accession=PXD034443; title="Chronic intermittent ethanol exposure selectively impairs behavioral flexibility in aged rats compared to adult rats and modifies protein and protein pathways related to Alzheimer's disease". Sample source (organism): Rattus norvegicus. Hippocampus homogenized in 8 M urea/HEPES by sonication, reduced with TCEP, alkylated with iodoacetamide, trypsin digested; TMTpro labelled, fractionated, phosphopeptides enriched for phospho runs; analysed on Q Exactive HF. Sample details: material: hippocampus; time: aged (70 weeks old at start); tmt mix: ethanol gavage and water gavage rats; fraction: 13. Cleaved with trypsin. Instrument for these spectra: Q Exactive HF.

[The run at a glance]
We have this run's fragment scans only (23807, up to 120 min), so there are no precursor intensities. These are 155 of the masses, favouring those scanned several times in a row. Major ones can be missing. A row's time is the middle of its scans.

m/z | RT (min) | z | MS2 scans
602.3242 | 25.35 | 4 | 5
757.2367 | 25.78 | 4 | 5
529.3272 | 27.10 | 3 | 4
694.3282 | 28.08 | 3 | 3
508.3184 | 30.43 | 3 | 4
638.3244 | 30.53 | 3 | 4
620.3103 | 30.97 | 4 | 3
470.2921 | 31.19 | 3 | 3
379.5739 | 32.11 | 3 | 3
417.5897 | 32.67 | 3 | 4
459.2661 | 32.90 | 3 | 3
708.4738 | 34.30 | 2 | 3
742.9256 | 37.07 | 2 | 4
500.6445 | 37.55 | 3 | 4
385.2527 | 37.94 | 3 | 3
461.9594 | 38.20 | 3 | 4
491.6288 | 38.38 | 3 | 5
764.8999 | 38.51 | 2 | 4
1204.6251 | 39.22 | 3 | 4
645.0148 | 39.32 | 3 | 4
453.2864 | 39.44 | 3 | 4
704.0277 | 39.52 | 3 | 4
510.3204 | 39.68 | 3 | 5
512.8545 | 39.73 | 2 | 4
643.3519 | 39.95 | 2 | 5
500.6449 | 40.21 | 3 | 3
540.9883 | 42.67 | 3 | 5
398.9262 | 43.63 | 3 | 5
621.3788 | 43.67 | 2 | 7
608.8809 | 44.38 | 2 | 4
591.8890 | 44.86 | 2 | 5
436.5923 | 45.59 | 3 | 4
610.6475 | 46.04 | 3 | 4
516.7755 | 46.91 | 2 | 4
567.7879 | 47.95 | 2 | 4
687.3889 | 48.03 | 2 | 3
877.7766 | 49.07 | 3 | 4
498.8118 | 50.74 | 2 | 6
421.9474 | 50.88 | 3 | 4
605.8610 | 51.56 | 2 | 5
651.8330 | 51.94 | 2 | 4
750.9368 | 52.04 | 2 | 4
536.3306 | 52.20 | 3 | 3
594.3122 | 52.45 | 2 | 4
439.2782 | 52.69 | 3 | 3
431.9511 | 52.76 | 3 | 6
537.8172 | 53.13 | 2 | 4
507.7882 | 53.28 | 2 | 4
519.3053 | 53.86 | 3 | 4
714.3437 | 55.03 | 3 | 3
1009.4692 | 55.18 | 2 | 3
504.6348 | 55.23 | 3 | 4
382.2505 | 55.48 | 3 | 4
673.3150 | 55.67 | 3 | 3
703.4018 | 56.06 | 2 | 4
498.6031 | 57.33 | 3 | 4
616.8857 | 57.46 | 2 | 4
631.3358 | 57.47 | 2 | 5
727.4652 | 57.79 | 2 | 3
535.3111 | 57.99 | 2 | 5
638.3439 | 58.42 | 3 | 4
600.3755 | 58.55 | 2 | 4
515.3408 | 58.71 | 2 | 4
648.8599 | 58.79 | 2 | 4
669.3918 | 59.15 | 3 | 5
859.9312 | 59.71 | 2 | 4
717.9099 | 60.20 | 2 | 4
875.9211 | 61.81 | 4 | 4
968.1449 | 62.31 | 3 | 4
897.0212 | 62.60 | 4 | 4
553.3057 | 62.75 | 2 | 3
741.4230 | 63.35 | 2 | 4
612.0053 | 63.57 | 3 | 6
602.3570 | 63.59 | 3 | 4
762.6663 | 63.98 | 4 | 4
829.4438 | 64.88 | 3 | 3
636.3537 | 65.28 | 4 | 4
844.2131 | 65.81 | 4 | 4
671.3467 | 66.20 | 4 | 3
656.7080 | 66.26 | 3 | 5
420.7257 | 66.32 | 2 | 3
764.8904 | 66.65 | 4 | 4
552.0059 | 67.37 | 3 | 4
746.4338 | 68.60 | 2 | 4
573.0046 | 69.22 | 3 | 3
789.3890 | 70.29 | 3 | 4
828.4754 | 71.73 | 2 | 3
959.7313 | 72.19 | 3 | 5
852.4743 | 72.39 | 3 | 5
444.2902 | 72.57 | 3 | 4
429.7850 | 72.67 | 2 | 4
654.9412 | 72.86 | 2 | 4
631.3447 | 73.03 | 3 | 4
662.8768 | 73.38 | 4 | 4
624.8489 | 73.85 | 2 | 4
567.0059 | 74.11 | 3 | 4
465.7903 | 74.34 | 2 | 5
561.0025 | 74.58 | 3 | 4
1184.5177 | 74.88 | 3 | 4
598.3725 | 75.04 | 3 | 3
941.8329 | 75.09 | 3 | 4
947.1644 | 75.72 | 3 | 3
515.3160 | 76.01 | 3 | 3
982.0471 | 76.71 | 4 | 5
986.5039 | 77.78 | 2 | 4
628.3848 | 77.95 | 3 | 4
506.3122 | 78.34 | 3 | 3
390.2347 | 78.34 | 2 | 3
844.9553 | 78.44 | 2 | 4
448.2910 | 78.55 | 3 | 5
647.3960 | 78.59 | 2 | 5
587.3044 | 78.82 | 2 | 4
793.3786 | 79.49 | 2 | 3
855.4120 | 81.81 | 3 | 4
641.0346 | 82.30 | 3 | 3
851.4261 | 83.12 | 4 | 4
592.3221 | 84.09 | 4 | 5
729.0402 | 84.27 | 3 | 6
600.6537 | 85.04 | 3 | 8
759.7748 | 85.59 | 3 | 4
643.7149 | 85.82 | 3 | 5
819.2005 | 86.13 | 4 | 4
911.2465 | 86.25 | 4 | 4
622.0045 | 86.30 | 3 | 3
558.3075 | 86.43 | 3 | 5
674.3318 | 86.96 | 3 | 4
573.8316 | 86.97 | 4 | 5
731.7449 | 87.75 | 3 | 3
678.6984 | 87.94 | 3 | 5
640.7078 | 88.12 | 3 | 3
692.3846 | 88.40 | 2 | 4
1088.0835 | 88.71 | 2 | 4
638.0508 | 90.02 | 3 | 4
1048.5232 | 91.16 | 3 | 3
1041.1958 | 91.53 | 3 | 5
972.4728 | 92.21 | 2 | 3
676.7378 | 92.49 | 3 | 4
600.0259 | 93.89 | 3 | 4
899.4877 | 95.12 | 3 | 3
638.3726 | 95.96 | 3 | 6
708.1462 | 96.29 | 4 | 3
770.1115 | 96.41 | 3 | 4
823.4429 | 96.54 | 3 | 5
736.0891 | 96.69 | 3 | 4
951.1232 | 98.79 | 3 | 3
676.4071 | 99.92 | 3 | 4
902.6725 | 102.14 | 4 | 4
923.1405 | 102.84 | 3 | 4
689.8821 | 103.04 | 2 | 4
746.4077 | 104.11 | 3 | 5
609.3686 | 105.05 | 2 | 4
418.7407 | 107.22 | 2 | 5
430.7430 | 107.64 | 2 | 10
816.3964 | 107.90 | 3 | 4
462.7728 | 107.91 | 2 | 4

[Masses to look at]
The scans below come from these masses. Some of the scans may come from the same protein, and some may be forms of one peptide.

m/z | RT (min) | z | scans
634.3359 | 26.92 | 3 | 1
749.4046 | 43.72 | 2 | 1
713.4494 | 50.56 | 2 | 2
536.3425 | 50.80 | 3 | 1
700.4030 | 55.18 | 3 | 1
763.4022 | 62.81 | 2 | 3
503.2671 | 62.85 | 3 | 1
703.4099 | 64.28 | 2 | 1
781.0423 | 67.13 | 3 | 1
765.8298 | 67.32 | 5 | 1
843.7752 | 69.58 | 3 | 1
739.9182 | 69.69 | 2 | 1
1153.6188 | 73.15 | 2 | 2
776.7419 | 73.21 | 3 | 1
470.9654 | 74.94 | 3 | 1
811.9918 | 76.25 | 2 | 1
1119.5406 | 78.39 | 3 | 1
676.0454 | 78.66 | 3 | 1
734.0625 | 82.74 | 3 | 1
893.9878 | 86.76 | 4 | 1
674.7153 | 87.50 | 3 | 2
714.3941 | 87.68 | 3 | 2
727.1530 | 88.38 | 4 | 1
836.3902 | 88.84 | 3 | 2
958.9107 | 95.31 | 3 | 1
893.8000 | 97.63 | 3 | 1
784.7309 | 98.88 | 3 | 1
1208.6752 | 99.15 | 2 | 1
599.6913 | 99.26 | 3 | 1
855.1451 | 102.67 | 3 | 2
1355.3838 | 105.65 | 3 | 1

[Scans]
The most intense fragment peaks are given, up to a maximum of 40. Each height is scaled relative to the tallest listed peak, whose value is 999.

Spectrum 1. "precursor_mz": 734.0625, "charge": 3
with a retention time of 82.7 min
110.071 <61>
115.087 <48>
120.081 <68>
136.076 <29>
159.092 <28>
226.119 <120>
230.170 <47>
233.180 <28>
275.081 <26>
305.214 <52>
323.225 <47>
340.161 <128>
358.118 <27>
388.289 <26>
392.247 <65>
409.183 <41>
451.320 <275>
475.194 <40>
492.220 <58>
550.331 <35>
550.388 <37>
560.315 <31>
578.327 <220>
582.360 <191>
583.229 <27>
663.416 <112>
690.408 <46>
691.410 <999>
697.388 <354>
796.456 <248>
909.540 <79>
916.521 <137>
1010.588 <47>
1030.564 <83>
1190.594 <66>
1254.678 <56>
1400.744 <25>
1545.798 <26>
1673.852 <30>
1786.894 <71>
Peptide matches:
#1 [+304.2071]-SWLPQNC[+57.0215]TLVDMK[+304.2071] [very strong]
Interpreted peaks: 691.410 [b3]; 697.388 [y3]; 451.320 [y1]; 796.456 [y4]; 578.327 [b2]; 582.360 [y2]; 916.521 [b5]; 340.161 [int PQN]; 226.119 [int PQ]; 663.416 [a3]; 1030.564 [b6]; 909.540 [y5]; 1190.594 [b7]; 392.247 [b1]; 305.214 [whole tag]; 1010.588 [y6]; 550.331 [a2]; 560.315 [b2-H2O]; 159.092 [W immonium]; 275.081 [int NC[+57.0215]]

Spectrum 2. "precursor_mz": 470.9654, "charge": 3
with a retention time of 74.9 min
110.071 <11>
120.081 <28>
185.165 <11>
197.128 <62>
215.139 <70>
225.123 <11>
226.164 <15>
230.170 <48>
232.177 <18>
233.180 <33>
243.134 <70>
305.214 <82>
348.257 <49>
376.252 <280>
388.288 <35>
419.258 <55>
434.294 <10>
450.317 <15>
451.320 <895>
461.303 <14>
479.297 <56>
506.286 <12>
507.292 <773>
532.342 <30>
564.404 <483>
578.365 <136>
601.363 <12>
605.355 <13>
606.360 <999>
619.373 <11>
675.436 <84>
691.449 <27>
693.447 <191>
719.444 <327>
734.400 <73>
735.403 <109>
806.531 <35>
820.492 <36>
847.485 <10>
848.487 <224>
Peptide matches:
#1 [+304.2071]-NLSDLLK[+304.2071] [moderate]
#2 [+304.2071]-NLSDLIK[+304.2071] [very weak]
Mass alone cannot separate the I and L versions.
Interpreted peaks (top candidate): 451.320 [y1]; 564.404 [y2]; 305.214 [whole tag]; 734.400 [b4]; 419.258 [b1]; 532.342 [b2]; 226.164 [y1++]; 601.363 [b3-H2O]; 619.373 [b3]; 434.294 [y1-NH3]; 847.485 [b5]

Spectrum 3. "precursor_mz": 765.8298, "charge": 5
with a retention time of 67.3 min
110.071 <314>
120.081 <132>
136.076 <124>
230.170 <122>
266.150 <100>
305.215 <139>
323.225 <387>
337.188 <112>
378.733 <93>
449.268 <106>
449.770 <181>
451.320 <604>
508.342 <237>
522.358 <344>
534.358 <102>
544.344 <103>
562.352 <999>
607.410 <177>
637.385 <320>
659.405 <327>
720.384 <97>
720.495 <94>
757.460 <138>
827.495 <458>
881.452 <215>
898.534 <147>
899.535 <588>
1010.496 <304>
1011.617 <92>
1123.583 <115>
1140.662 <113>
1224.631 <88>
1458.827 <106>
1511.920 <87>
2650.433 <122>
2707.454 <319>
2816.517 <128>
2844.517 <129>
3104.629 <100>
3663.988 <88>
Peptide matches: unidentified

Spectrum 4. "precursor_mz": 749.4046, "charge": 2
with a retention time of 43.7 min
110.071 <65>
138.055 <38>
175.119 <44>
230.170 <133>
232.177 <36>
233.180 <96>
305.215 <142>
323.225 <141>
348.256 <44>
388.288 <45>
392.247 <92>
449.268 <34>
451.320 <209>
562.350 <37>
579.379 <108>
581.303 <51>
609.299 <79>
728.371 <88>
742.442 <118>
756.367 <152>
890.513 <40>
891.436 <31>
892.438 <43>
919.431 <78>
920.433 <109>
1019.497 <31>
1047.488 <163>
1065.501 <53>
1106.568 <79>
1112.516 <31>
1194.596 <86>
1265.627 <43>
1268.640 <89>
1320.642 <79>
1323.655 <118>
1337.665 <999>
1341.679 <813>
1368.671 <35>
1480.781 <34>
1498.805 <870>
Peptide matches:
#1 [+304.2071]-SGC[+57.0215]FYQK[+304.2071] [very strong]
Interpreted peaks: 451.320 [y1]; 1047.488 [b6]; 756.367 [b4]; 305.215 [whole tag]; 742.442 [y3]; 579.379 [y2]; 392.247 [b1]; 728.371 [a4]; 1106.568 [y6]; 609.299 [b3]; 919.431 [b5]; 581.303 [a3]; 562.350 [y2-NH3]; 449.268 [b2]; 1019.497 [a6]; 891.436 [a5]

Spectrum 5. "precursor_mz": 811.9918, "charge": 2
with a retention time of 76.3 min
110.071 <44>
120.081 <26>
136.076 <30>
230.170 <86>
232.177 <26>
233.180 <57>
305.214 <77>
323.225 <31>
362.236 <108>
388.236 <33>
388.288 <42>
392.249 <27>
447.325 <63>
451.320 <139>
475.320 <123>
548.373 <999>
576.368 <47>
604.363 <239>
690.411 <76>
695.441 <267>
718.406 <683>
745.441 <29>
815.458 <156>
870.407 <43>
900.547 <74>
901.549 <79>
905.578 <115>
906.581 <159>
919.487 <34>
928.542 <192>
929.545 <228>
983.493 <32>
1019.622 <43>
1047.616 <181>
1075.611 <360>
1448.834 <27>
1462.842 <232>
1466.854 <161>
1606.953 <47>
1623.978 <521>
Peptide matches:
#1 [+304.2071]-GLENPLFPK[+304.2071] [very strong]
Interpreted peaks: 548.373 [y2]; 718.406 [b4]; 1075.611 [b7]; 695.441 [y3]; 604.363 [b3]; 928.542 [b6]; 1047.616 [a7]; 815.458 [b5]; 451.320 [y1]; 475.320 [b2]; 905.578 [y5]; 362.236 [b1]; 901.549 [a6 isotope]; 305.214 [whole tag]; 690.411 [a4]; 900.547 [a6]; 447.325 [a2]; 576.368 [a3]; 1019.622 [y6]; 120.081 [F immonium]

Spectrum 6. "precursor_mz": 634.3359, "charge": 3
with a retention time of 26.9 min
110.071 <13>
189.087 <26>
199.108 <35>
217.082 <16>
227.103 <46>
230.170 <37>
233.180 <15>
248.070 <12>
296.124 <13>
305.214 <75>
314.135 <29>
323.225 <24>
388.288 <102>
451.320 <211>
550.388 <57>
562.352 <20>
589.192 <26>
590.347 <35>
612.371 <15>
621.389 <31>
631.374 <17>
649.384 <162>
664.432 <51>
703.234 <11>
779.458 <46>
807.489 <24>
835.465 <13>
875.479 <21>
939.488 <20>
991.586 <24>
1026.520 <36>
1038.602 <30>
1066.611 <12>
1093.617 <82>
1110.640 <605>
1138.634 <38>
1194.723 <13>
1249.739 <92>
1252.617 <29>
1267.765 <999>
Peptide matches: no confident match

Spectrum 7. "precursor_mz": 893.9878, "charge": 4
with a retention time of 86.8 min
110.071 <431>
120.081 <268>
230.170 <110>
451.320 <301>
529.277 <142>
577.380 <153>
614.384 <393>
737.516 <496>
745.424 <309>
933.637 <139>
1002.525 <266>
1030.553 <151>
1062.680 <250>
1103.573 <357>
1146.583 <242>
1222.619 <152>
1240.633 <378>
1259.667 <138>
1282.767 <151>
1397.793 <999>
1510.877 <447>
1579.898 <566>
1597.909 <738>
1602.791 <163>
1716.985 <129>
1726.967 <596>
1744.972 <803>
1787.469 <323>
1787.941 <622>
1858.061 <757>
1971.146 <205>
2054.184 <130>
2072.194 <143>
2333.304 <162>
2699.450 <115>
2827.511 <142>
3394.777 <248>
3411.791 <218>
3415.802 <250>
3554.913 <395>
Peptide matches:
#1 [+304.2071]-K[+304.2071]PVEGYDISFLITNFHTEQMYK[+304.2071] [very strong]
Interpreted peaks: 1397.793 [b7]; 1744.972 [b10]; 1858.061 [b11]; 1597.909 [b9]; 1726.967 [b10-H2O]; 1579.898 [b9-H2O]; 737.516 [b1]; 1510.877 [b8]; 110.071 [H immonium]; 614.384 [y2]; 1240.633 [y7]; 1103.573 [y6]; 745.424 [y3]; 451.320 [y1]; 120.081 [F immonium]; 1002.525 [y5]; 1062.680 [b4]; 1971.146 [b12]; 1602.791 [y10]; 2333.304 [b15]; 1222.619 [y7-H2O]; 1282.767 [b6]; 2072.194 [b13]; 933.637 [b3]; 2054.184 [b13-H2O]; 1716.985 [a10]

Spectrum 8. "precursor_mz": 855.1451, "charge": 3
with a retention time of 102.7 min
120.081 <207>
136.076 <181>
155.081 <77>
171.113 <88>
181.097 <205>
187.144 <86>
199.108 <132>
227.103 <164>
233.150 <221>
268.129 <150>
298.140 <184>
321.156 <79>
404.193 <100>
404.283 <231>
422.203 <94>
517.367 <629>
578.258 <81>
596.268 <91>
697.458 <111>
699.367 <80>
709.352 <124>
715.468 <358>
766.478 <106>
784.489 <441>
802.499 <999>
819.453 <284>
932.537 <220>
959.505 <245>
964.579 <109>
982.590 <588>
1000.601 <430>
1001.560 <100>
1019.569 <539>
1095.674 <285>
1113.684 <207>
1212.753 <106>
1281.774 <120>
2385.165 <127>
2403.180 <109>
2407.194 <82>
Peptide matches:
#1 [+304.2071]-VLPTSPTLVSYAAPGPSTSSITI [strong]
Interpreted peaks: 802.499 [b5]; 517.367 [b2]; 982.590 [b7-H2O]; 784.489 [b5-H2O]; 1000.601 [b7]; 715.468 [b4]; 1095.674 [b8-H2O]; 959.505 [y10]; 404.283 [b1]; 233.150 [y2]; 1113.684 [b8]; 181.097 [int PT-H2O]; 136.076 [Y immonium]; 199.108 [int PT]; 1281.774 [b10-H2O]; 697.458 [b4-H2O]; 1212.753 [b9]; 171.113 [int PT-CO]; 155.081 [int PG]

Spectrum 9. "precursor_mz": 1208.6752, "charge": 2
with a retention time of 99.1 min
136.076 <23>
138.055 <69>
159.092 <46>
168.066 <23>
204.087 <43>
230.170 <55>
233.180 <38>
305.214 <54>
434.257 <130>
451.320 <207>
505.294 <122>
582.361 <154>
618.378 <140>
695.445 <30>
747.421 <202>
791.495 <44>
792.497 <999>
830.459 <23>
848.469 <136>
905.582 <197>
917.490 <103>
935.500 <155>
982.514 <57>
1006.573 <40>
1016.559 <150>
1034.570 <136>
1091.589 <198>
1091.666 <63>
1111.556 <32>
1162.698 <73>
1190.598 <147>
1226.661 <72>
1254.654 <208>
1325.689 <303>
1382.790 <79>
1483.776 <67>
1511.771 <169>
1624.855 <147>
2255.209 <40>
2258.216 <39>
Peptide matches:
#1 [+304.2071]-EALETSVGYAWLPLMK[+304.2071] [very strong]
Interpreted peaks: 792.497 [y4]; 1325.689 [b10]; 1254.654 [b9]; 451.320 [y1]; 747.421 [b4]; 1091.589 [b8]; 905.582 [y5]; 1511.771 [b11]; 935.500 [b6]; 582.361 [y2]; 1016.559 [b7-H2O]; 1624.855 [b12]; 618.378 [b3]; 848.469 [b5]; 1034.570 [b7]; 434.257 [b1]; 505.294 [b2]; 917.490 [b6-H2O]; 1382.790 [y9]; 1162.698 [y7]; 1226.661 [a9]; 1483.776 [a11]; 1091.666 [y6]; 305.214 [whole tag]; 159.092 [W immonium]; 1006.573 [a7]; 695.445 [y3]; 830.459 [b5-H2O]; 136.076 [Y immonium]

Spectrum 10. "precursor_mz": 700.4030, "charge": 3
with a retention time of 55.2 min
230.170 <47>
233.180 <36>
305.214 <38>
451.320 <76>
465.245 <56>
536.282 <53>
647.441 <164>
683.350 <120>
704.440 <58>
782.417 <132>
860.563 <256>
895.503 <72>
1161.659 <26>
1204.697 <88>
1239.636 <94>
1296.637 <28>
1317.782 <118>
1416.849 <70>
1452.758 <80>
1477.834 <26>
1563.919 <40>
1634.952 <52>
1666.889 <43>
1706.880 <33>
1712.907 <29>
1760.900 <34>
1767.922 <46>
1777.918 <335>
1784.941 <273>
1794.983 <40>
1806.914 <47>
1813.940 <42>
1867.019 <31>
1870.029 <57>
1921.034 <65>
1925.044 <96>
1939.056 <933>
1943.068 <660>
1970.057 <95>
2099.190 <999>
Peptide matches:
#1 [+304.2071]-C[+57.0215]AFVLTQDGRPVK[+304.2071] [very strong]
Interpreted peaks: 2099.190 [p]; 860.563 [y5]; 647.441 [y3]; 782.417 [b4]; 683.350 [b3]; 1317.782 [y9]; 1239.636 [b8]; 1204.697 [y8]; 1452.758 [b10]; 451.320 [y1]; 895.503 [b5]; 1416.849 [y10]; 465.245 [b1]; 536.282 [b2]; 1634.952 [y12]; 1563.919 [y11]; 305.214 [whole tag]

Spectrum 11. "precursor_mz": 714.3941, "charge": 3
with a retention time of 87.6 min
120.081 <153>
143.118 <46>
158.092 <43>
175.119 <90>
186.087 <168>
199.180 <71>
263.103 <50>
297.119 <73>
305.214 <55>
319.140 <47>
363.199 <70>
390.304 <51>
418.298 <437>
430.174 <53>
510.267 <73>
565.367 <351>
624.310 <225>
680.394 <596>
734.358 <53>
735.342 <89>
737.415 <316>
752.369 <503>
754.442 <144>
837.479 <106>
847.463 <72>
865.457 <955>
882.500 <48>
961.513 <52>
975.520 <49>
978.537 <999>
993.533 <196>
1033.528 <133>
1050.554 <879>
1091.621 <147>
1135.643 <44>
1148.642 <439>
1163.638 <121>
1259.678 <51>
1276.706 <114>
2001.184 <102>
Peptide matches:
#1 [+304.2071]-LFN[+0.9840]GQQGIIIQNFSTR [very strong]
Interpreted peaks: 978.537 [y8]; 1050.554 [b7]; 680.394 [b3]; 752.369 [y6]; 1148.642 [y10]; 418.298 [b1]; 565.367 [b2]; 737.415 [b4]; 624.310 [y5]; 993.533 [b6]; 186.087 [int GQ]; 120.081 [F immonium]; 1091.621 [y9]; 1033.528 [b7-NH3]; 1163.638 [b8]; 175.119 [y1]; 735.342 [y6-NH3]; 510.267 [y4]; 847.463 [b5-H2O]; 363.199 [y3]; 305.214 [whole tag]; 734.358 [y6-H2O]; 961.513 [y8-NH3]; 390.304 [a1]; 263.103 [int FN[+0.9840]]; 975.520 [b6-H2O]; 1135.643 [a8]; 158.092 [y1-NH3]

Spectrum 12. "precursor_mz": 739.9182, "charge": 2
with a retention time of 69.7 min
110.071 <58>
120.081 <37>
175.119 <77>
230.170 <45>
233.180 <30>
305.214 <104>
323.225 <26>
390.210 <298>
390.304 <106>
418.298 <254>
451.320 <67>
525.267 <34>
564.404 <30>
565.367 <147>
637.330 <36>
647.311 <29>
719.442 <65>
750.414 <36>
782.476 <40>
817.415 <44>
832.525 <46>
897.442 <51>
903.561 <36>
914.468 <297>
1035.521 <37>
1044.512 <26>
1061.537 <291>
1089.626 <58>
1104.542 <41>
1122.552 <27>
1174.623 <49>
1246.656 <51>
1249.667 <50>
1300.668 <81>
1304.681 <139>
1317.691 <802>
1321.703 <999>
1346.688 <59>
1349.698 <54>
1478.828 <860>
Peptide matches:
#1 [+304.2071]-IFPGLAADQSR [very strong]
Interpreted peaks: 1478.828 [p]; 390.210 [y3]; 914.468 [y9]; 1061.537 [y10]; 418.298 [b1]; 565.367 [b2]; 390.304 [a1]; 305.214 [whole tag]; 175.119 [y1]; 719.442 [b4]; 1089.626 [b8]; 897.442 [y9-NH3]; 832.525 [b5]; 817.415 [y8]; 120.081 [F immonium]; 903.561 [b6]; 525.267 [int PGLAAD]; 647.311 [y6]; 1044.512 [y10-NH3]

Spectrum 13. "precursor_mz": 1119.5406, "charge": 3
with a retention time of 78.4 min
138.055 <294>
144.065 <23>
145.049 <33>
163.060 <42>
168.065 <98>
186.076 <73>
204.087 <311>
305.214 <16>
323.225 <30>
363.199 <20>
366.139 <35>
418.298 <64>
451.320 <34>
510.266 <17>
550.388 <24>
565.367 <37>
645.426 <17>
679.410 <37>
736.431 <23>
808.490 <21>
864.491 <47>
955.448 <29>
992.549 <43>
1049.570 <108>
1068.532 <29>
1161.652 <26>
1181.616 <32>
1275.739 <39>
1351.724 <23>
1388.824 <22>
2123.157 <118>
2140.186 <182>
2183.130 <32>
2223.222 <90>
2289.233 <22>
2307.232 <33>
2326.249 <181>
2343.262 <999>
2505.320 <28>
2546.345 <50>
Peptide matches:
#1 [+304.2071]-LFNGQQGIIIQN[+1216.4229]FSTR [strong]
Interpreted peaks: 2343.262 [Y1]; 204.087 [HexNAc]; 138.055 [HexNAc fragment]; 2140.186 [Y0]; 1049.570 [b7]; 168.065 [HexNAc-2H2O]; 186.076 [HexNAc-H2O]; 418.298 [b1]; 2546.345 [Y2]; 864.491 [b5]; 992.549 [b6]; 1275.739 [b9]; 565.367 [b2]; 679.410 [b3]; 366.139 [HexHexNAc]; 144.065 [HexNAc fragment]; 736.431 [b4]; 1388.824 [b10]; 363.199 [y3]; 510.266 [y4]; 305.214 [whole tag]

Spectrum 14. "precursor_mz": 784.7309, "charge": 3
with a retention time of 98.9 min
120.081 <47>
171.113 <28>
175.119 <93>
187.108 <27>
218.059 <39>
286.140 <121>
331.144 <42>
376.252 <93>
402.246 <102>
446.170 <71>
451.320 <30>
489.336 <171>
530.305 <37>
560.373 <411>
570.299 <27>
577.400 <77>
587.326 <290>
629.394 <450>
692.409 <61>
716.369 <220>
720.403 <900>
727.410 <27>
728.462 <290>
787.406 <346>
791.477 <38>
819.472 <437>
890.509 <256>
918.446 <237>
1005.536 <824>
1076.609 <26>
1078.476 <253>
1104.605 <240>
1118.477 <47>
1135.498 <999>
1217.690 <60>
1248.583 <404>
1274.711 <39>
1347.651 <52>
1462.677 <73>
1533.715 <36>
Peptide matches:
#1 [+304.2071]-ALAC[+57.0215]VADVLGC[+57.0215]MAEGQGGLR [very strong]
Interpreted peaks: 1135.498 [y11]; 720.403 [b4]; 1005.536 [b7]; 819.472 [b5]; 560.373 [b3]; 1248.583 [y12]; 787.406 [y8]; 587.326 [y6]; 890.509 [b6]; 1078.476 [y10]; 1104.605 [b8]; 918.446 [y9]; 716.369 [y7]; 489.336 [b2]; 286.140 [int VAD]; 402.246 [y4]; 376.252 [b1]; 175.119 [y1]; 1462.677 [y14]; 446.170 [int C[+57.0215]VAD]; 692.409 [a4]; 1217.690 [b9]; 1347.651 [y13]; 1118.477 [y11-NH3]; 331.144 [int AC[+57.0215]V]; 218.059 [int GC[+57.0215]]; 1274.711 [b10]; 791.477 [a5]; 530.305 [y5]; 1533.715 [y15]; 171.113 [int VA]; 570.299 [y6-NH3]; 1076.609 [a8]

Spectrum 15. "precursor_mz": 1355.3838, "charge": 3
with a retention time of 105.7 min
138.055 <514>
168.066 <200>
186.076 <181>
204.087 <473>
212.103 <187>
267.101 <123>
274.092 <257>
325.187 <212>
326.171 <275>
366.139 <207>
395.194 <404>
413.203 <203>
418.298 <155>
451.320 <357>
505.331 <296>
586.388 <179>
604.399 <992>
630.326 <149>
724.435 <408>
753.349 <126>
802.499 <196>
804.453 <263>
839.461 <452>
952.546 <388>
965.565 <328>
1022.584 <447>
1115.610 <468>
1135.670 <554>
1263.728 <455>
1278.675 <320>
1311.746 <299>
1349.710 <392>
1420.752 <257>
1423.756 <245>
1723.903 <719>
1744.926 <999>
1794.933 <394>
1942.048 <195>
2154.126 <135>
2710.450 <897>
Peptide matches:
#1 [+304.2071]-LSVPTYGLQC[+57.0215]TQAAPLDSIPNLAAYYIDC[+57.0215]IK[+304.2071] [very strong]
Interpreted peaks: 1744.926 [y12]; 604.399 [b3]; 1723.903 [b13]; 1135.670 [b8]; 1115.610 [y6]; 1263.728 [b9]; 839.461 [y4]; 1022.584 [b7]; 724.435 [y3]; 1794.933 [b14]; 1349.710 [y8]; 952.546 [y5]; 451.320 [y1]; 965.565 [b6]; 1278.675 [y7]; 505.331 [b2]; 326.171 [int PLD]; 1420.752 [y9]; 1423.756 [b10]; 325.187 [int IPN]; 413.203 [int PLDS]; 802.499 [b5]; 212.103 [int PN]; 586.388 [b3-H2O]; 418.298 [b1]; 630.326 [int PNLAAY]

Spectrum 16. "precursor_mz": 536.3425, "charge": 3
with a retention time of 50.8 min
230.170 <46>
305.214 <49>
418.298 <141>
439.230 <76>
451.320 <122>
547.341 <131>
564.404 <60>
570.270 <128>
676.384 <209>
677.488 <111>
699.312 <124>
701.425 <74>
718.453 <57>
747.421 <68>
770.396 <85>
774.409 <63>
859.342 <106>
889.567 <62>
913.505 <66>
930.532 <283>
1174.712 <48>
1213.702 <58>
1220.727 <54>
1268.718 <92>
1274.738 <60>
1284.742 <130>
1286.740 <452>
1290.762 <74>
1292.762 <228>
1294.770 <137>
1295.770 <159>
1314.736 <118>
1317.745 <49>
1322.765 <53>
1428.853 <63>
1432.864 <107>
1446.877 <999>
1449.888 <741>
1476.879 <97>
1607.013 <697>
Peptide matches:
#1 [+304.2071]-LGSRPDLIK[+304.2071] [very strong]
Interpreted peaks: 1607.013 [p]; 930.532 [b6]; 418.298 [b1]; 451.320 [y1]; 677.488 [y3]; 701.425 [b4-NH3]; 913.505 [b6-NH3]; 889.567 [y5]; 564.404 [y2]; 718.453 [b4]; 305.214 [whole tag]

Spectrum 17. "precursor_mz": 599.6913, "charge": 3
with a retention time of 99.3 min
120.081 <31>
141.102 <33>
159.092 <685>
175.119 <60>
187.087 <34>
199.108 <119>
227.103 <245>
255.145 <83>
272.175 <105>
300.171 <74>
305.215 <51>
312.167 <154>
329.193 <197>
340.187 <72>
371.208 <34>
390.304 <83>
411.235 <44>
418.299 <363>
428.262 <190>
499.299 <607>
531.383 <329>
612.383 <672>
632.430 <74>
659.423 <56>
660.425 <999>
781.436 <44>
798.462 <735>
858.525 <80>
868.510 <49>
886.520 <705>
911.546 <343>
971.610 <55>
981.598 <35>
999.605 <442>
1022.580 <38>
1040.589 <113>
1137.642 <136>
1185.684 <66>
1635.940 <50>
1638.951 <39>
Peptide matches:
#1 [+304.2071]-ILEPELWLAVGPR [very strong]
Interpreted peaks: 660.425 [b3]; 798.462 [y7]; 886.520 [b5]; 159.092 [W immonium]; 612.383 [y6]; 499.299 [y5]; 999.605 [b6]; 418.299 [b1]; 911.546 [y8]; 531.383 [b2]; 227.103 [int EP]; 329.193 [y3]; 428.262 [y4]; 312.167 [y3-NH3]; 1137.642 [y10]; 199.108 [int EP-CO]; 1040.589 [y9]; 272.175 [y2]; 255.145 [y2-NH3]; 390.304 [a1]; 858.525 [a5]; 300.171 [int LW]; 632.430 [a3]; 340.187 [int LEP]; 1185.684 [b7]; 175.119 [y1]; 971.610 [a6]; 305.215 [whole tag]; 868.510 [b5-H2O]; 781.436 [y7-NH3]; 411.235 [y4-NH3]; 1022.580 [y9-H2O]; 981.598 [b6-H2O]; 371.208 [int WLA]

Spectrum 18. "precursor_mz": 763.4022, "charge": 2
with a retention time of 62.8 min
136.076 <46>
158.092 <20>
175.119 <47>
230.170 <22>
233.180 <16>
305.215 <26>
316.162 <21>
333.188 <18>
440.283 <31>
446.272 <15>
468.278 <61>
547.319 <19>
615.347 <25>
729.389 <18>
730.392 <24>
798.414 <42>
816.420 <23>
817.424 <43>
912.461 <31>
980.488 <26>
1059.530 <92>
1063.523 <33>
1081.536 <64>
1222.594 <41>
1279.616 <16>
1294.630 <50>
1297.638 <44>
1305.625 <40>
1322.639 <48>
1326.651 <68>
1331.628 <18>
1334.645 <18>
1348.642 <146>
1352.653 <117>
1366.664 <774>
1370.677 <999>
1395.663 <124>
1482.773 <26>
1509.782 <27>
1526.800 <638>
Peptide matches:
#1 [+304.2071]-YFNSYTLTGR [strong]
Interpreted peaks: 468.278 [b1]; 175.119 [y1]; 136.076 [Y immonium]; 798.414 [b4-H2O]; 440.283 [a1]; 305.215 [whole tag]; 615.347 [b2]; 816.420 [b4]; 316.162 [y3-NH3]; 158.092 [y1-NH3]; 547.319 [y5]; 333.188 [y3]; 729.389 [b3]; 446.272 [y4]

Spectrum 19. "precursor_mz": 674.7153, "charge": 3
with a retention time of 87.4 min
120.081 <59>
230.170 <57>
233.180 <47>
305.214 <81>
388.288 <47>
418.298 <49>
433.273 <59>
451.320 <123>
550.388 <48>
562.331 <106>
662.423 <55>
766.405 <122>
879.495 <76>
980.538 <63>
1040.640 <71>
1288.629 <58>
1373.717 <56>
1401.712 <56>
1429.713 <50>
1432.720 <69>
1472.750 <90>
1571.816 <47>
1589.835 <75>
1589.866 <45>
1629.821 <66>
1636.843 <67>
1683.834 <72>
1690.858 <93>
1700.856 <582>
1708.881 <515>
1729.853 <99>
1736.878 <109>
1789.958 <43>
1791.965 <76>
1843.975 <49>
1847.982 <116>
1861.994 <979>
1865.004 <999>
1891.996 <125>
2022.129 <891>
Peptide matches:
#1 [+304.2071]-QFC[+57.0215]LELNGLAVK[+304.2071] with a sodium ion in place of a proton (+21.982 Da) (unlocalised) [weak]
Interpreted peaks: 2022.129 [p]; 451.320 [y1]; 562.331 [b2-H2O]; 1472.750 [b10]; 305.214 [whole tag]; 433.273 [b1]; 120.081 [F immonium]; 1288.629 [b8]; 1401.712 [b9]; 1373.717 [a9]; 550.388 [y2]; 1571.816 [b11]; 1589.866 [y11]

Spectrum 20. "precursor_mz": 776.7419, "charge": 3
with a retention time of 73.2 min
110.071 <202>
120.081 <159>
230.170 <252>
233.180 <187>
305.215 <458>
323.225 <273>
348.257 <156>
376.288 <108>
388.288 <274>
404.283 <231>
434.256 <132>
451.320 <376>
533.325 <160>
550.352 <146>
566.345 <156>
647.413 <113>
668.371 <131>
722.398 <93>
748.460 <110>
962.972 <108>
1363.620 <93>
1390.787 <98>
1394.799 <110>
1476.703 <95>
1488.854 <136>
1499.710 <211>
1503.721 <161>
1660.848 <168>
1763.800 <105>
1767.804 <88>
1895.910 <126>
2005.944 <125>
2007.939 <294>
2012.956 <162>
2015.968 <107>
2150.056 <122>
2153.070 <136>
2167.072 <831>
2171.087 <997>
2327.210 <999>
Peptide matches:
#1 [+304.2071]-VYATILNAGTNTDGC[+57.0215]K[+304.2071] plus a sodium ion in place of a proton (+21.982 Da), site not determined [weak]
Interpreted peaks: 305.215 [whole tag]; 451.320 [y1]; 404.283 [b1]; 1660.848 [b13]; 668.371 [y3]; 962.972 [y15++]; 376.288 [a1]; 1476.703 [y11]; 1363.620 [y10]

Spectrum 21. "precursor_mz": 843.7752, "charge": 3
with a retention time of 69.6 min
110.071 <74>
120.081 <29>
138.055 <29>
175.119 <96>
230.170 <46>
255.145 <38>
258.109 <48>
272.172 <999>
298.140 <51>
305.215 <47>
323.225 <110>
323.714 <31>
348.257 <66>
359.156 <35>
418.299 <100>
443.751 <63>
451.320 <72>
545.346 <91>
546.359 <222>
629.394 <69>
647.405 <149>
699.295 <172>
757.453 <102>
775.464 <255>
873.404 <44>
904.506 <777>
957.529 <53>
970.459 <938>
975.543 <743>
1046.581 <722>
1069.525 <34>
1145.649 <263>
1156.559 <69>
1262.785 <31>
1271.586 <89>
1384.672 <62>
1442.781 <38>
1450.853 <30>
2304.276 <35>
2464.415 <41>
Peptide matches:
#1 [+304.2071]-IQTQEAAVIDSVPGAQETDPR [very strong]
Interpreted peaks: 272.172 [y2]; 970.459 [y9]; 904.506 [b5]; 975.543 [b6]; 1046.581 [b7]; 1145.649 [b8]; 775.464 [b4]; 546.359 [b2]; 647.405 [b3]; 757.453 [b4-H2O]; 418.299 [b1]; 175.119 [y1]; 1271.586 [y12]; 629.394 [b3-H2O]; 1156.559 [y11]; 1384.672 [y13]; 957.529 [b6-H2O]; 258.109 [int QE]; 305.215 [whole tag]; 873.404 [y8]; 1442.781 [b11-H2O]; 255.145 [y2-NH3]; 359.156 [int TQE]; 1069.525 [y10]

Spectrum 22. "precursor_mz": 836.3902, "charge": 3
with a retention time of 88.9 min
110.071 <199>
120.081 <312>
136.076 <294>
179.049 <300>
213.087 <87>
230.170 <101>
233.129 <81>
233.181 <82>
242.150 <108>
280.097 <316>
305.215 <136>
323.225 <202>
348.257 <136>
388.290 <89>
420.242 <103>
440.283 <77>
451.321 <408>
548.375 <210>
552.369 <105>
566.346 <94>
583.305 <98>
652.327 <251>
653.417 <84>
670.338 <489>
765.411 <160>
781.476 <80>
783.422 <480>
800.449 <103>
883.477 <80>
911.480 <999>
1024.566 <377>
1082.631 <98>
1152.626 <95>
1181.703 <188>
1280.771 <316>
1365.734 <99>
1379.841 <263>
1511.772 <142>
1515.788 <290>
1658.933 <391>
Peptide matches:
#1 [+304.2071]-DYSLQIQNVDVTDDGPYTC[+57.0215] [very strong]
Interpreted peaks: 911.480 [b5]; 670.338 [b3]; 783.422 [b4]; 1024.566 [b6]; 280.097 [y2]; 179.049 [y1]; 136.076 [Y immonium]; 652.327 [b3-H2O]; 765.411 [b4-H2O]; 305.215 [whole tag]; 242.150 [int LQ]; 420.242 [b1]; 1365.734 [b9]; 583.305 [b2]; 1152.626 [b7]

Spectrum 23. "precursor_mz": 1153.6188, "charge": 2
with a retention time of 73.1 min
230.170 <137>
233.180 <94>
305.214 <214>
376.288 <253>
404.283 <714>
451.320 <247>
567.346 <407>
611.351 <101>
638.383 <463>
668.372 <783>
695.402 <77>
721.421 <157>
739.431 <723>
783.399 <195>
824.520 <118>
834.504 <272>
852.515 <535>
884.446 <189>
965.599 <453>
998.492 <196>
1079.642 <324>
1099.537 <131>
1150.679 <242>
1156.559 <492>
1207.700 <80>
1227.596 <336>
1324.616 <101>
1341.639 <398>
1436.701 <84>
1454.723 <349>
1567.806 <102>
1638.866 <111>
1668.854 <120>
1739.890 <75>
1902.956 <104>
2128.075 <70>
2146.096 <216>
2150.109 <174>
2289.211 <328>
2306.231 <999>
Peptide matches:
#1 [+304.2071]-VYATILNAGTNTDGC[+57.0215]K[+304.2071] [very strong]
Interpreted peaks: 2306.231 [p]; 668.372 [y3]; 739.431 [b4]; 404.283 [b1]; 852.515 [b5]; 1156.559 [y8]; 638.383 [b3]; 965.599 [b6]; 567.346 [b2]; 1341.639 [y10]; 1454.723 [y11]; 1227.596 [y9]; 1079.642 [b7]; 834.504 [b5-H2O]; 376.288 [a1]; 451.320 [y1]; 1150.679 [b8]; 305.214 [whole tag]; 998.492 [y6]; 783.399 [y4]; 884.446 [y5]; 721.421 [b4-H2O]; 1099.537 [y7]; 1668.854 [y13]; 824.520 [a5]; 1638.866 [b13]; 1902.956 [y15]; 1567.806 [y12]; 611.351 [y2]; 1324.616 [y10-NH3]; 1436.701 [y11-H2O]; 1207.700 [b9]; 1739.890 [y14]

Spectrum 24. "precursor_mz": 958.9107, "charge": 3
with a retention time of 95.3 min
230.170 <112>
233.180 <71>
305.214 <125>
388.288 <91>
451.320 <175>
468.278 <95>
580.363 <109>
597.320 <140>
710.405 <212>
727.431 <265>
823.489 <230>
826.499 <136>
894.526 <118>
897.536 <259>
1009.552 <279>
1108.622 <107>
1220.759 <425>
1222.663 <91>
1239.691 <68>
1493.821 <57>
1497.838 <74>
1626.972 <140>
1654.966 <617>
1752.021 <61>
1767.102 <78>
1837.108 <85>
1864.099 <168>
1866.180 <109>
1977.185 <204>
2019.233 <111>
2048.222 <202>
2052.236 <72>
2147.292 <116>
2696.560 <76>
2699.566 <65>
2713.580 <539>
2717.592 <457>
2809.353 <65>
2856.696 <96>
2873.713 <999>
Peptide matches:
#1 [+304.2071]-YELIADVNK[+304.2071]PIIAVFEK[+304.2071] [very strong]
Interpreted peaks: 1654.966 [b9]; 1220.759 [y8]; 1009.552 [b6]; 727.431 [y3]; 897.536 [y5]; 823.489 [b4]; 710.405 [b3]; 451.320 [y1]; 597.320 [b2]; 1626.972 [a9]; 826.499 [y4]; 305.214 [whole tag]; 894.526 [b5]; 2147.292 [y14-H2O]; 580.363 [y2]; 1866.180 [y11]; 1108.622 [b7]; 468.278 [b1]; 1222.663 [b8]; 1767.102 [y10]; 2052.236 [y13]; 1752.021 [b10]

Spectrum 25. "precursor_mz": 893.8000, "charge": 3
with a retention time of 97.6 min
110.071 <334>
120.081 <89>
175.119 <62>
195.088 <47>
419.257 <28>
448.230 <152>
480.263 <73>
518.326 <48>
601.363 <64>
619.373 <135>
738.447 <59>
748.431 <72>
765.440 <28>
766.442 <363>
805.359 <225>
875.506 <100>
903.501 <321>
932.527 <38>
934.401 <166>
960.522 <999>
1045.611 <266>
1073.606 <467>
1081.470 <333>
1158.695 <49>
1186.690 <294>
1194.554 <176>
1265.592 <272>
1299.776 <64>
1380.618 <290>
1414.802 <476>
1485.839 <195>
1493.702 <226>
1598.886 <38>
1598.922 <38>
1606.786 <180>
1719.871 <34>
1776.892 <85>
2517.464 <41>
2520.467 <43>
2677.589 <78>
Peptide matches:
#1 [+304.2071]-NVTFHGILLDALFEGANDSWR [very strong]
Interpreted peaks: 960.522 [b6]; 1414.802 [b10]; 1073.606 [b7]; 766.442 [b4]; 110.071 [H immonium]; 1081.470 [y9]; 903.501 [b5]; 1186.690 [b8]; 1380.618 [y12]; 1265.592 [y11]; 1045.611 [a7]; 1493.702 [y13]; 805.359 [y7]; 1485.839 [b11]; 1606.786 [y14]; 1194.554 [y10]; 934.401 [y8]; 448.230 [y3]; 619.373 [b3]; 875.506 [a5]; 120.081 [F immonium]; 1776.892 [y16]; 748.431 [b4-H2O]; 1299.776 [b9]; 601.363 [b3-H2O]; 175.119 [y1]; 738.447 [a4]; 1158.695 [a8]; 518.326 [b2]; 195.088 [int HG]; 932.527 [a6]; 1598.922 [b12]; 1719.871 [y15]; 419.257 [b1]

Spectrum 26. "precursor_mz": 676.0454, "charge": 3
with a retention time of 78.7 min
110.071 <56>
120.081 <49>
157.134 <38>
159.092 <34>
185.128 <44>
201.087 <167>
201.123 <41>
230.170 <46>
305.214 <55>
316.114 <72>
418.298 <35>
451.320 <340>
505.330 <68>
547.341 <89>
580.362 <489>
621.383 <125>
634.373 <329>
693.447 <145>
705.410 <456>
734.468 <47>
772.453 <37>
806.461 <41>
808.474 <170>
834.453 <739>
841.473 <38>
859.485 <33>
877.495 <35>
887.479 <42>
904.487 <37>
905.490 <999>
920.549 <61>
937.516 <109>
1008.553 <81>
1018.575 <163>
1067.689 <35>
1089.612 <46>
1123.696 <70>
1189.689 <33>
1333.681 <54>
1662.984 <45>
Peptide matches:
#1 [+304.2071]-SLEAEALAEDIEK[+304.2071] [very strong]
Interpreted peaks: 905.490 [b6]; 834.453 [b5]; 580.362 [y2]; 705.410 [b4]; 451.320 [y1]; 634.373 [b3]; 808.474 [y4]; 201.087 [int EA]; 1018.575 [b7]; 693.447 [y3]; 937.516 [y5]; 1008.553 [y6]; 316.114 [int AED]; 505.330 [b2]; 305.214 [whole tag]; 1333.681 [b10]; 1089.612 [b8]; 185.128 [int AL]; 887.479 [b6-H2O]; 806.461 [a5]; 157.134 [int AL-CO]; 877.495 [a6]

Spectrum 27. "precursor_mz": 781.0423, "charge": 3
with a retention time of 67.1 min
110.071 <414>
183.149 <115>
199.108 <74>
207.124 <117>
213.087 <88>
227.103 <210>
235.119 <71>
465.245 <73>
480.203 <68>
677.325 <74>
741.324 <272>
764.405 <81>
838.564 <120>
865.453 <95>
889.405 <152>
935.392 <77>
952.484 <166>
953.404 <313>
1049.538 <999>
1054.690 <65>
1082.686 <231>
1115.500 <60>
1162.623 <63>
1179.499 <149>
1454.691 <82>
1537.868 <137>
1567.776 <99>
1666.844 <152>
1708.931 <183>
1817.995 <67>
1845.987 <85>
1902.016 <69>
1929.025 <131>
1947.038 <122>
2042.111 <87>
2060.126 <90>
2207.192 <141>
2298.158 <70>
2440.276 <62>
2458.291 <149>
Peptide matches:
#1 [+304.2071]-C[+57.0215]M[+15.9949]EPDPEIPSTFNSLQR [very strong]
Interpreted peaks: 1049.538 [y9]; 953.404 [b5]; 741.324 [b3]; 952.484 [y8]; 889.405 [b5-CH4SO]; 1179.499 [b7]; 865.453 [y7]; 764.405 [y6]; 935.392 [b5-H2O]; 677.325 [b3-CH4SO]; 465.245 [b1]; 1162.623 [y10]; 1115.500 [b7-CH4SO]

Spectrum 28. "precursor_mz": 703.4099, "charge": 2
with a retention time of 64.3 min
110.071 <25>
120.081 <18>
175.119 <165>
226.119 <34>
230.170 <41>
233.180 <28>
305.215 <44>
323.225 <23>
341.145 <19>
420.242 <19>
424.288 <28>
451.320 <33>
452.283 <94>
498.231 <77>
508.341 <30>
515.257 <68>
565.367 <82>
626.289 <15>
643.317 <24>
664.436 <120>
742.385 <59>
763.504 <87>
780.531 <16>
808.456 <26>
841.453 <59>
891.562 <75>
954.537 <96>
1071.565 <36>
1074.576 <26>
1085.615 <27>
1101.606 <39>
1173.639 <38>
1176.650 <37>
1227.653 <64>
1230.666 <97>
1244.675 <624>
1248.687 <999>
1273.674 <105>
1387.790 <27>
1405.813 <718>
Peptide matches:
#1 [+304.2071]-FLVVQPQDR [very strong]
Interpreted peaks: 1405.813 [p]; 175.119 [y1]; 664.436 [b3]; 954.537 [y8]; 452.283 [b1]; 763.504 [b4]; 565.367 [b2]; 498.231 [y4-NH3]; 891.562 [b5]; 515.257 [y4]; 742.385 [y6]; 841.453 [y7]; 305.215 [whole tag]; 424.288 [a1]; 643.317 [y5]; 341.145 [int PQD]; 120.081 [F immonium]; 626.289 [y5-NH3]

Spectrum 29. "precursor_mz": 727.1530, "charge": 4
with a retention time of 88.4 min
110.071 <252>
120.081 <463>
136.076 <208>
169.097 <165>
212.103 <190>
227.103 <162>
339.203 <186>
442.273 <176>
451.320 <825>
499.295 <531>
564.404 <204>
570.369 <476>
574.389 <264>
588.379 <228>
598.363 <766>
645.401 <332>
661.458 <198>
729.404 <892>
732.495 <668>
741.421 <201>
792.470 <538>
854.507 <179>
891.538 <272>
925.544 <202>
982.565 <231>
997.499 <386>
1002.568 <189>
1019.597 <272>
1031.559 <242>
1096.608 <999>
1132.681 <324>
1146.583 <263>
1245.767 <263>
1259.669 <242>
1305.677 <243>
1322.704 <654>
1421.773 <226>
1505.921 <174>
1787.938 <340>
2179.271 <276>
Peptide matches:
#1 [+304.2071]-HGVMPNTETEFLLIQVFGHK[+304.2071] [very strong]
Interpreted peaks: 729.404 [b4]; 451.320 [y1]; 598.363 [b3]; 792.470 [y4]; 499.295 [b2]; 570.369 [a3]; 120.081 [F immonium]; 645.401 [y3]; 1132.681 [y7]; 891.538 [y5]; 1019.597 [y6]; 1245.767 [y8]; 110.071 [H immonium]; 588.379 [y2]; 212.103 [int PN]; 1002.568 [y6-NH3]; 442.273 [b1]; 1505.921 [y10]

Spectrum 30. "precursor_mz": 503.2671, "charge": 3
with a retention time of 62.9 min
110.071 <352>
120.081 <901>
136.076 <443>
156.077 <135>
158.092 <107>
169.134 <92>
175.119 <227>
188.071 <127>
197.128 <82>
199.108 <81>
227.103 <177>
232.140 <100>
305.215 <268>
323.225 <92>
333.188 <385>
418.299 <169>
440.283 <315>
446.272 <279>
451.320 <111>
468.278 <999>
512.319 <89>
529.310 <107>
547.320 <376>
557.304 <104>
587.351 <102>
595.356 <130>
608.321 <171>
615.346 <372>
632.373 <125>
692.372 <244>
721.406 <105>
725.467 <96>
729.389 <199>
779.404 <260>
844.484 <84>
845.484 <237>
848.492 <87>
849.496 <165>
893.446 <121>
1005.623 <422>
Peptide matches:
#1 [+304.2071]-YFNS[-18.0106]YTLTGR [weak]
#2 [+304.2071]-YFNSYT[-18.0106]LTGR [weak]
The site of the modification is ambiguous.
Interpreted peaks (top candidate): 468.278 [b1]; 120.081 [F immonium]; 136.076 [Y immonium]; 333.188 [y3]; 547.320 [y5]; 615.346 [b2]; 440.283 [a1]; 446.272 [y4]; 305.215 [whole tag]; 779.404 [y7]; 692.372 [y6-H2O]; 175.119 [y1]; 729.389 [b3]; 893.446 [y8]; 529.310 [y5-H2O]; 158.092 [y1-NH3]; 587.351 [a2]; 232.140 [y2]

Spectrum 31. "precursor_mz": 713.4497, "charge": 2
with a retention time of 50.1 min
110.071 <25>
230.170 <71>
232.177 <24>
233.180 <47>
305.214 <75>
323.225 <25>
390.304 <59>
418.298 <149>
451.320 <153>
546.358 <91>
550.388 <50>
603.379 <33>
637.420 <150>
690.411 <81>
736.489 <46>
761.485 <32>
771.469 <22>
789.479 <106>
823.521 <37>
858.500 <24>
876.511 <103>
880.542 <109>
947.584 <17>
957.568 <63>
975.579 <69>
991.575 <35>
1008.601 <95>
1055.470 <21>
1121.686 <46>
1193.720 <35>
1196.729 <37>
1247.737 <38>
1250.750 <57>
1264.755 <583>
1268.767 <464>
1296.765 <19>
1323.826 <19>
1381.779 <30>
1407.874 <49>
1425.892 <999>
Peptide matches:
#1 [+304.2071]-LQGSVSVK[+304.2071] [very strong]
Interpreted peaks: 1425.892 [p]; 451.320 [y1]; 637.420 [y3]; 418.298 [b1]; 880.542 [y6]; 789.479 [b5]; 876.511 [b6]; 1008.601 [y7]; 546.358 [b2]; 690.411 [b4]; 305.214 [whole tag]; 975.579 [b7]; 957.568 [b7-H2O]; 390.304 [a1]; 550.388 [y2]; 736.489 [y4]; 823.521 [y5]; 991.575 [y7-NH3]; 603.379 [b3]; 761.485 [a5]; 858.500 [b6-H2O]; 771.469 [b5-H2O]; 947.584 [a7]

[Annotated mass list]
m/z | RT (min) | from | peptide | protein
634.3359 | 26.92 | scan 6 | unknown | -
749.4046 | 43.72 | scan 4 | [+304.2071]-SGC[+57.0215]FYQK[+304.2071] | Mobp
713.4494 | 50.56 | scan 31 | [+304.2071]-LQGSVSVK[+304.2071] | Dock10
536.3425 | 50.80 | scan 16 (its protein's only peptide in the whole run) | [+304.2071]-LGSRPDLIK[+304.2071] | Hsdl1 (rests on one peptide)
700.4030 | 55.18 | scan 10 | [+304.2071]-C[+57.0215]AFVLTQDGRPVK[+304.2071] | Renbp
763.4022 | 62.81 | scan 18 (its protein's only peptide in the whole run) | [+304.2071]-YFNSYTLTGR | Atp5mk (rests on one peptide)
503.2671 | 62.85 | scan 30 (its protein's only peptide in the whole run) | [+304.2071]-YFNS[-18.0106]YTLTGR (only a guess) | Atp5mk, if the peptide is right (rests on one peptide)
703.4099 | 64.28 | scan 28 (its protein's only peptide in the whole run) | [+304.2071]-FLVVQPQDR | Phkg1 (rests on one peptide)
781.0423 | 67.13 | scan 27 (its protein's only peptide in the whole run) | [+304.2071]-C[+57.0215]M[+15.9949]EPDPEIPSTFNSLQR | Adprs (rests on one peptide)
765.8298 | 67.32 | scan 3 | unknown | -
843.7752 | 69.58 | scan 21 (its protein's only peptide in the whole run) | [+304.2071]-IQTQEAAVIDSVPGAQETDPR | Pop1 (rests on one peptide)
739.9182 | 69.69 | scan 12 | [+304.2071]-IFPGLAADQSR | Sntb2
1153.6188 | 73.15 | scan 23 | [+304.2071]-VYATILNAGTNTDGC[+57.0215]K[+304.2071] | Fasn
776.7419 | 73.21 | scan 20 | [+304.2071]-VYATILNAGTNTDGC[+57.0215]K[+304.2071] with a sodium ion in place of a proton (+21.982 Da); the site is not settled (only a guess) | Fasn, if the peptide is right
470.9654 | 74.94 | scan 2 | [+304.2071]-NLSDLLK[+304.2071] (I or L uncertain) | Dock10
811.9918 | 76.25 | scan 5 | [+304.2071]-GLENPLFPK[+304.2071] | Srgap3
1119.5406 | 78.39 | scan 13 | [+304.2071]-LFNGQQGIIIQN[+1216.4229]FSTR | Negr1
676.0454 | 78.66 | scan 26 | [+304.2071]-SLEAEALAEDIEK[+304.2071] | Srgap3
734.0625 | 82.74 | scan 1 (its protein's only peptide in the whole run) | [+304.2071]-SWLPQNC[+57.0215]TLVDMK[+304.2071] | Paics (rests on one peptide)
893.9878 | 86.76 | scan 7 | [+304.2071]-K[+304.2071]PVEGYDISFLITNFHTEQMYK[+304.2071] | Arpc4
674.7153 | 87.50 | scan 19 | [+304.2071]-QFC[+57.0215]LELNGLAVK[+304.2071] with a sodium ion in place of a proton (+21.982 Da) (unlocalised) (only a guess) | Mob4, if the peptide is right
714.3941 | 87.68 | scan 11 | [+304.2071]-LFN[+0.9840]GQQGIIIQNFSTR | Negr1
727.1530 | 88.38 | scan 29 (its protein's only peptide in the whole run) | [+304.2071]-HGVMPNTETEFLLIQVFGHK[+304.2071] | Ecsit (rests on one peptide)
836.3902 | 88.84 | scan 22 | [+304.2071]-DYSLQIQNVDVTDDGPYTC[+57.0215] | Negr1
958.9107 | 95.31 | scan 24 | [+304.2071]-YELIADVNK[+304.2071]PIIAVFEK[+304.2071] | Dock10
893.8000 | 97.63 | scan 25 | [+304.2071]-NVTFHGILLDALFEGANDSWR | Fasn
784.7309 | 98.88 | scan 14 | [+304.2071]-ALAC[+57.0215]VADVLGC[+57.0215]MAEGQGGLR | Fcsk
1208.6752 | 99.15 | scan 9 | [+304.2071]-EALETSVGYAWLPLMK[+304.2071] | Dock10
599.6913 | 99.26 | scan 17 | [+304.2071]-ILEPELWLAVGPR | Fcsk
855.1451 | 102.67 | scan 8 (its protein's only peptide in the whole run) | [+304.2071]-VLPTSPTLVSYAAPGPSTSSITI | Uncharacterized protein RGD1311757_predicted (A6IJ38) (rests on one peptide)
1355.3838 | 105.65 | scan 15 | [+304.2071]-LSVPTYGLQC[+57.0215]TQAAPLDSIPNLAAYYIDC[+57.0215]IK[+304.2071] | Fasn

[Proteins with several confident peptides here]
- Scans 2, 9, 24 and 31: 4 peptides of Dedicator of cytokinesis 10 (Dock10, A0ABK0KZN9). These scans cover residues 794-809, 983-989, 1839-1855 and 2076-2083 of its 2209 residues.
- Scans 5 and 26: 2 peptides of SLIT-ROBO Rho GTPase-activating protein 3 (Srgap3, F1M5M9). These scans cover residues 586-594 and 954-966 of its 1099 residues.
- Scans 11, 13 and 22: 2 peptides of Neuronal growth regulator 1 (Negr1, Q9Z0J8). These scans cover residues 94-112 and 258-273 of its 348 residues.
- Scans 14 and 17: 2 peptides of Fucose kinase (Fcsk, A0ABK0LNN2). These scans cover residues 655-674 and 804-816 of its 1139 residues.
- Scans 15, 23 and 25: 3 peptides of Fatty acid synthase (Fasn, P12785). These scans cover residues 242-257, 1782-1802 and 2258-2288 of its 2505 residues. Scan 20 may belong here too.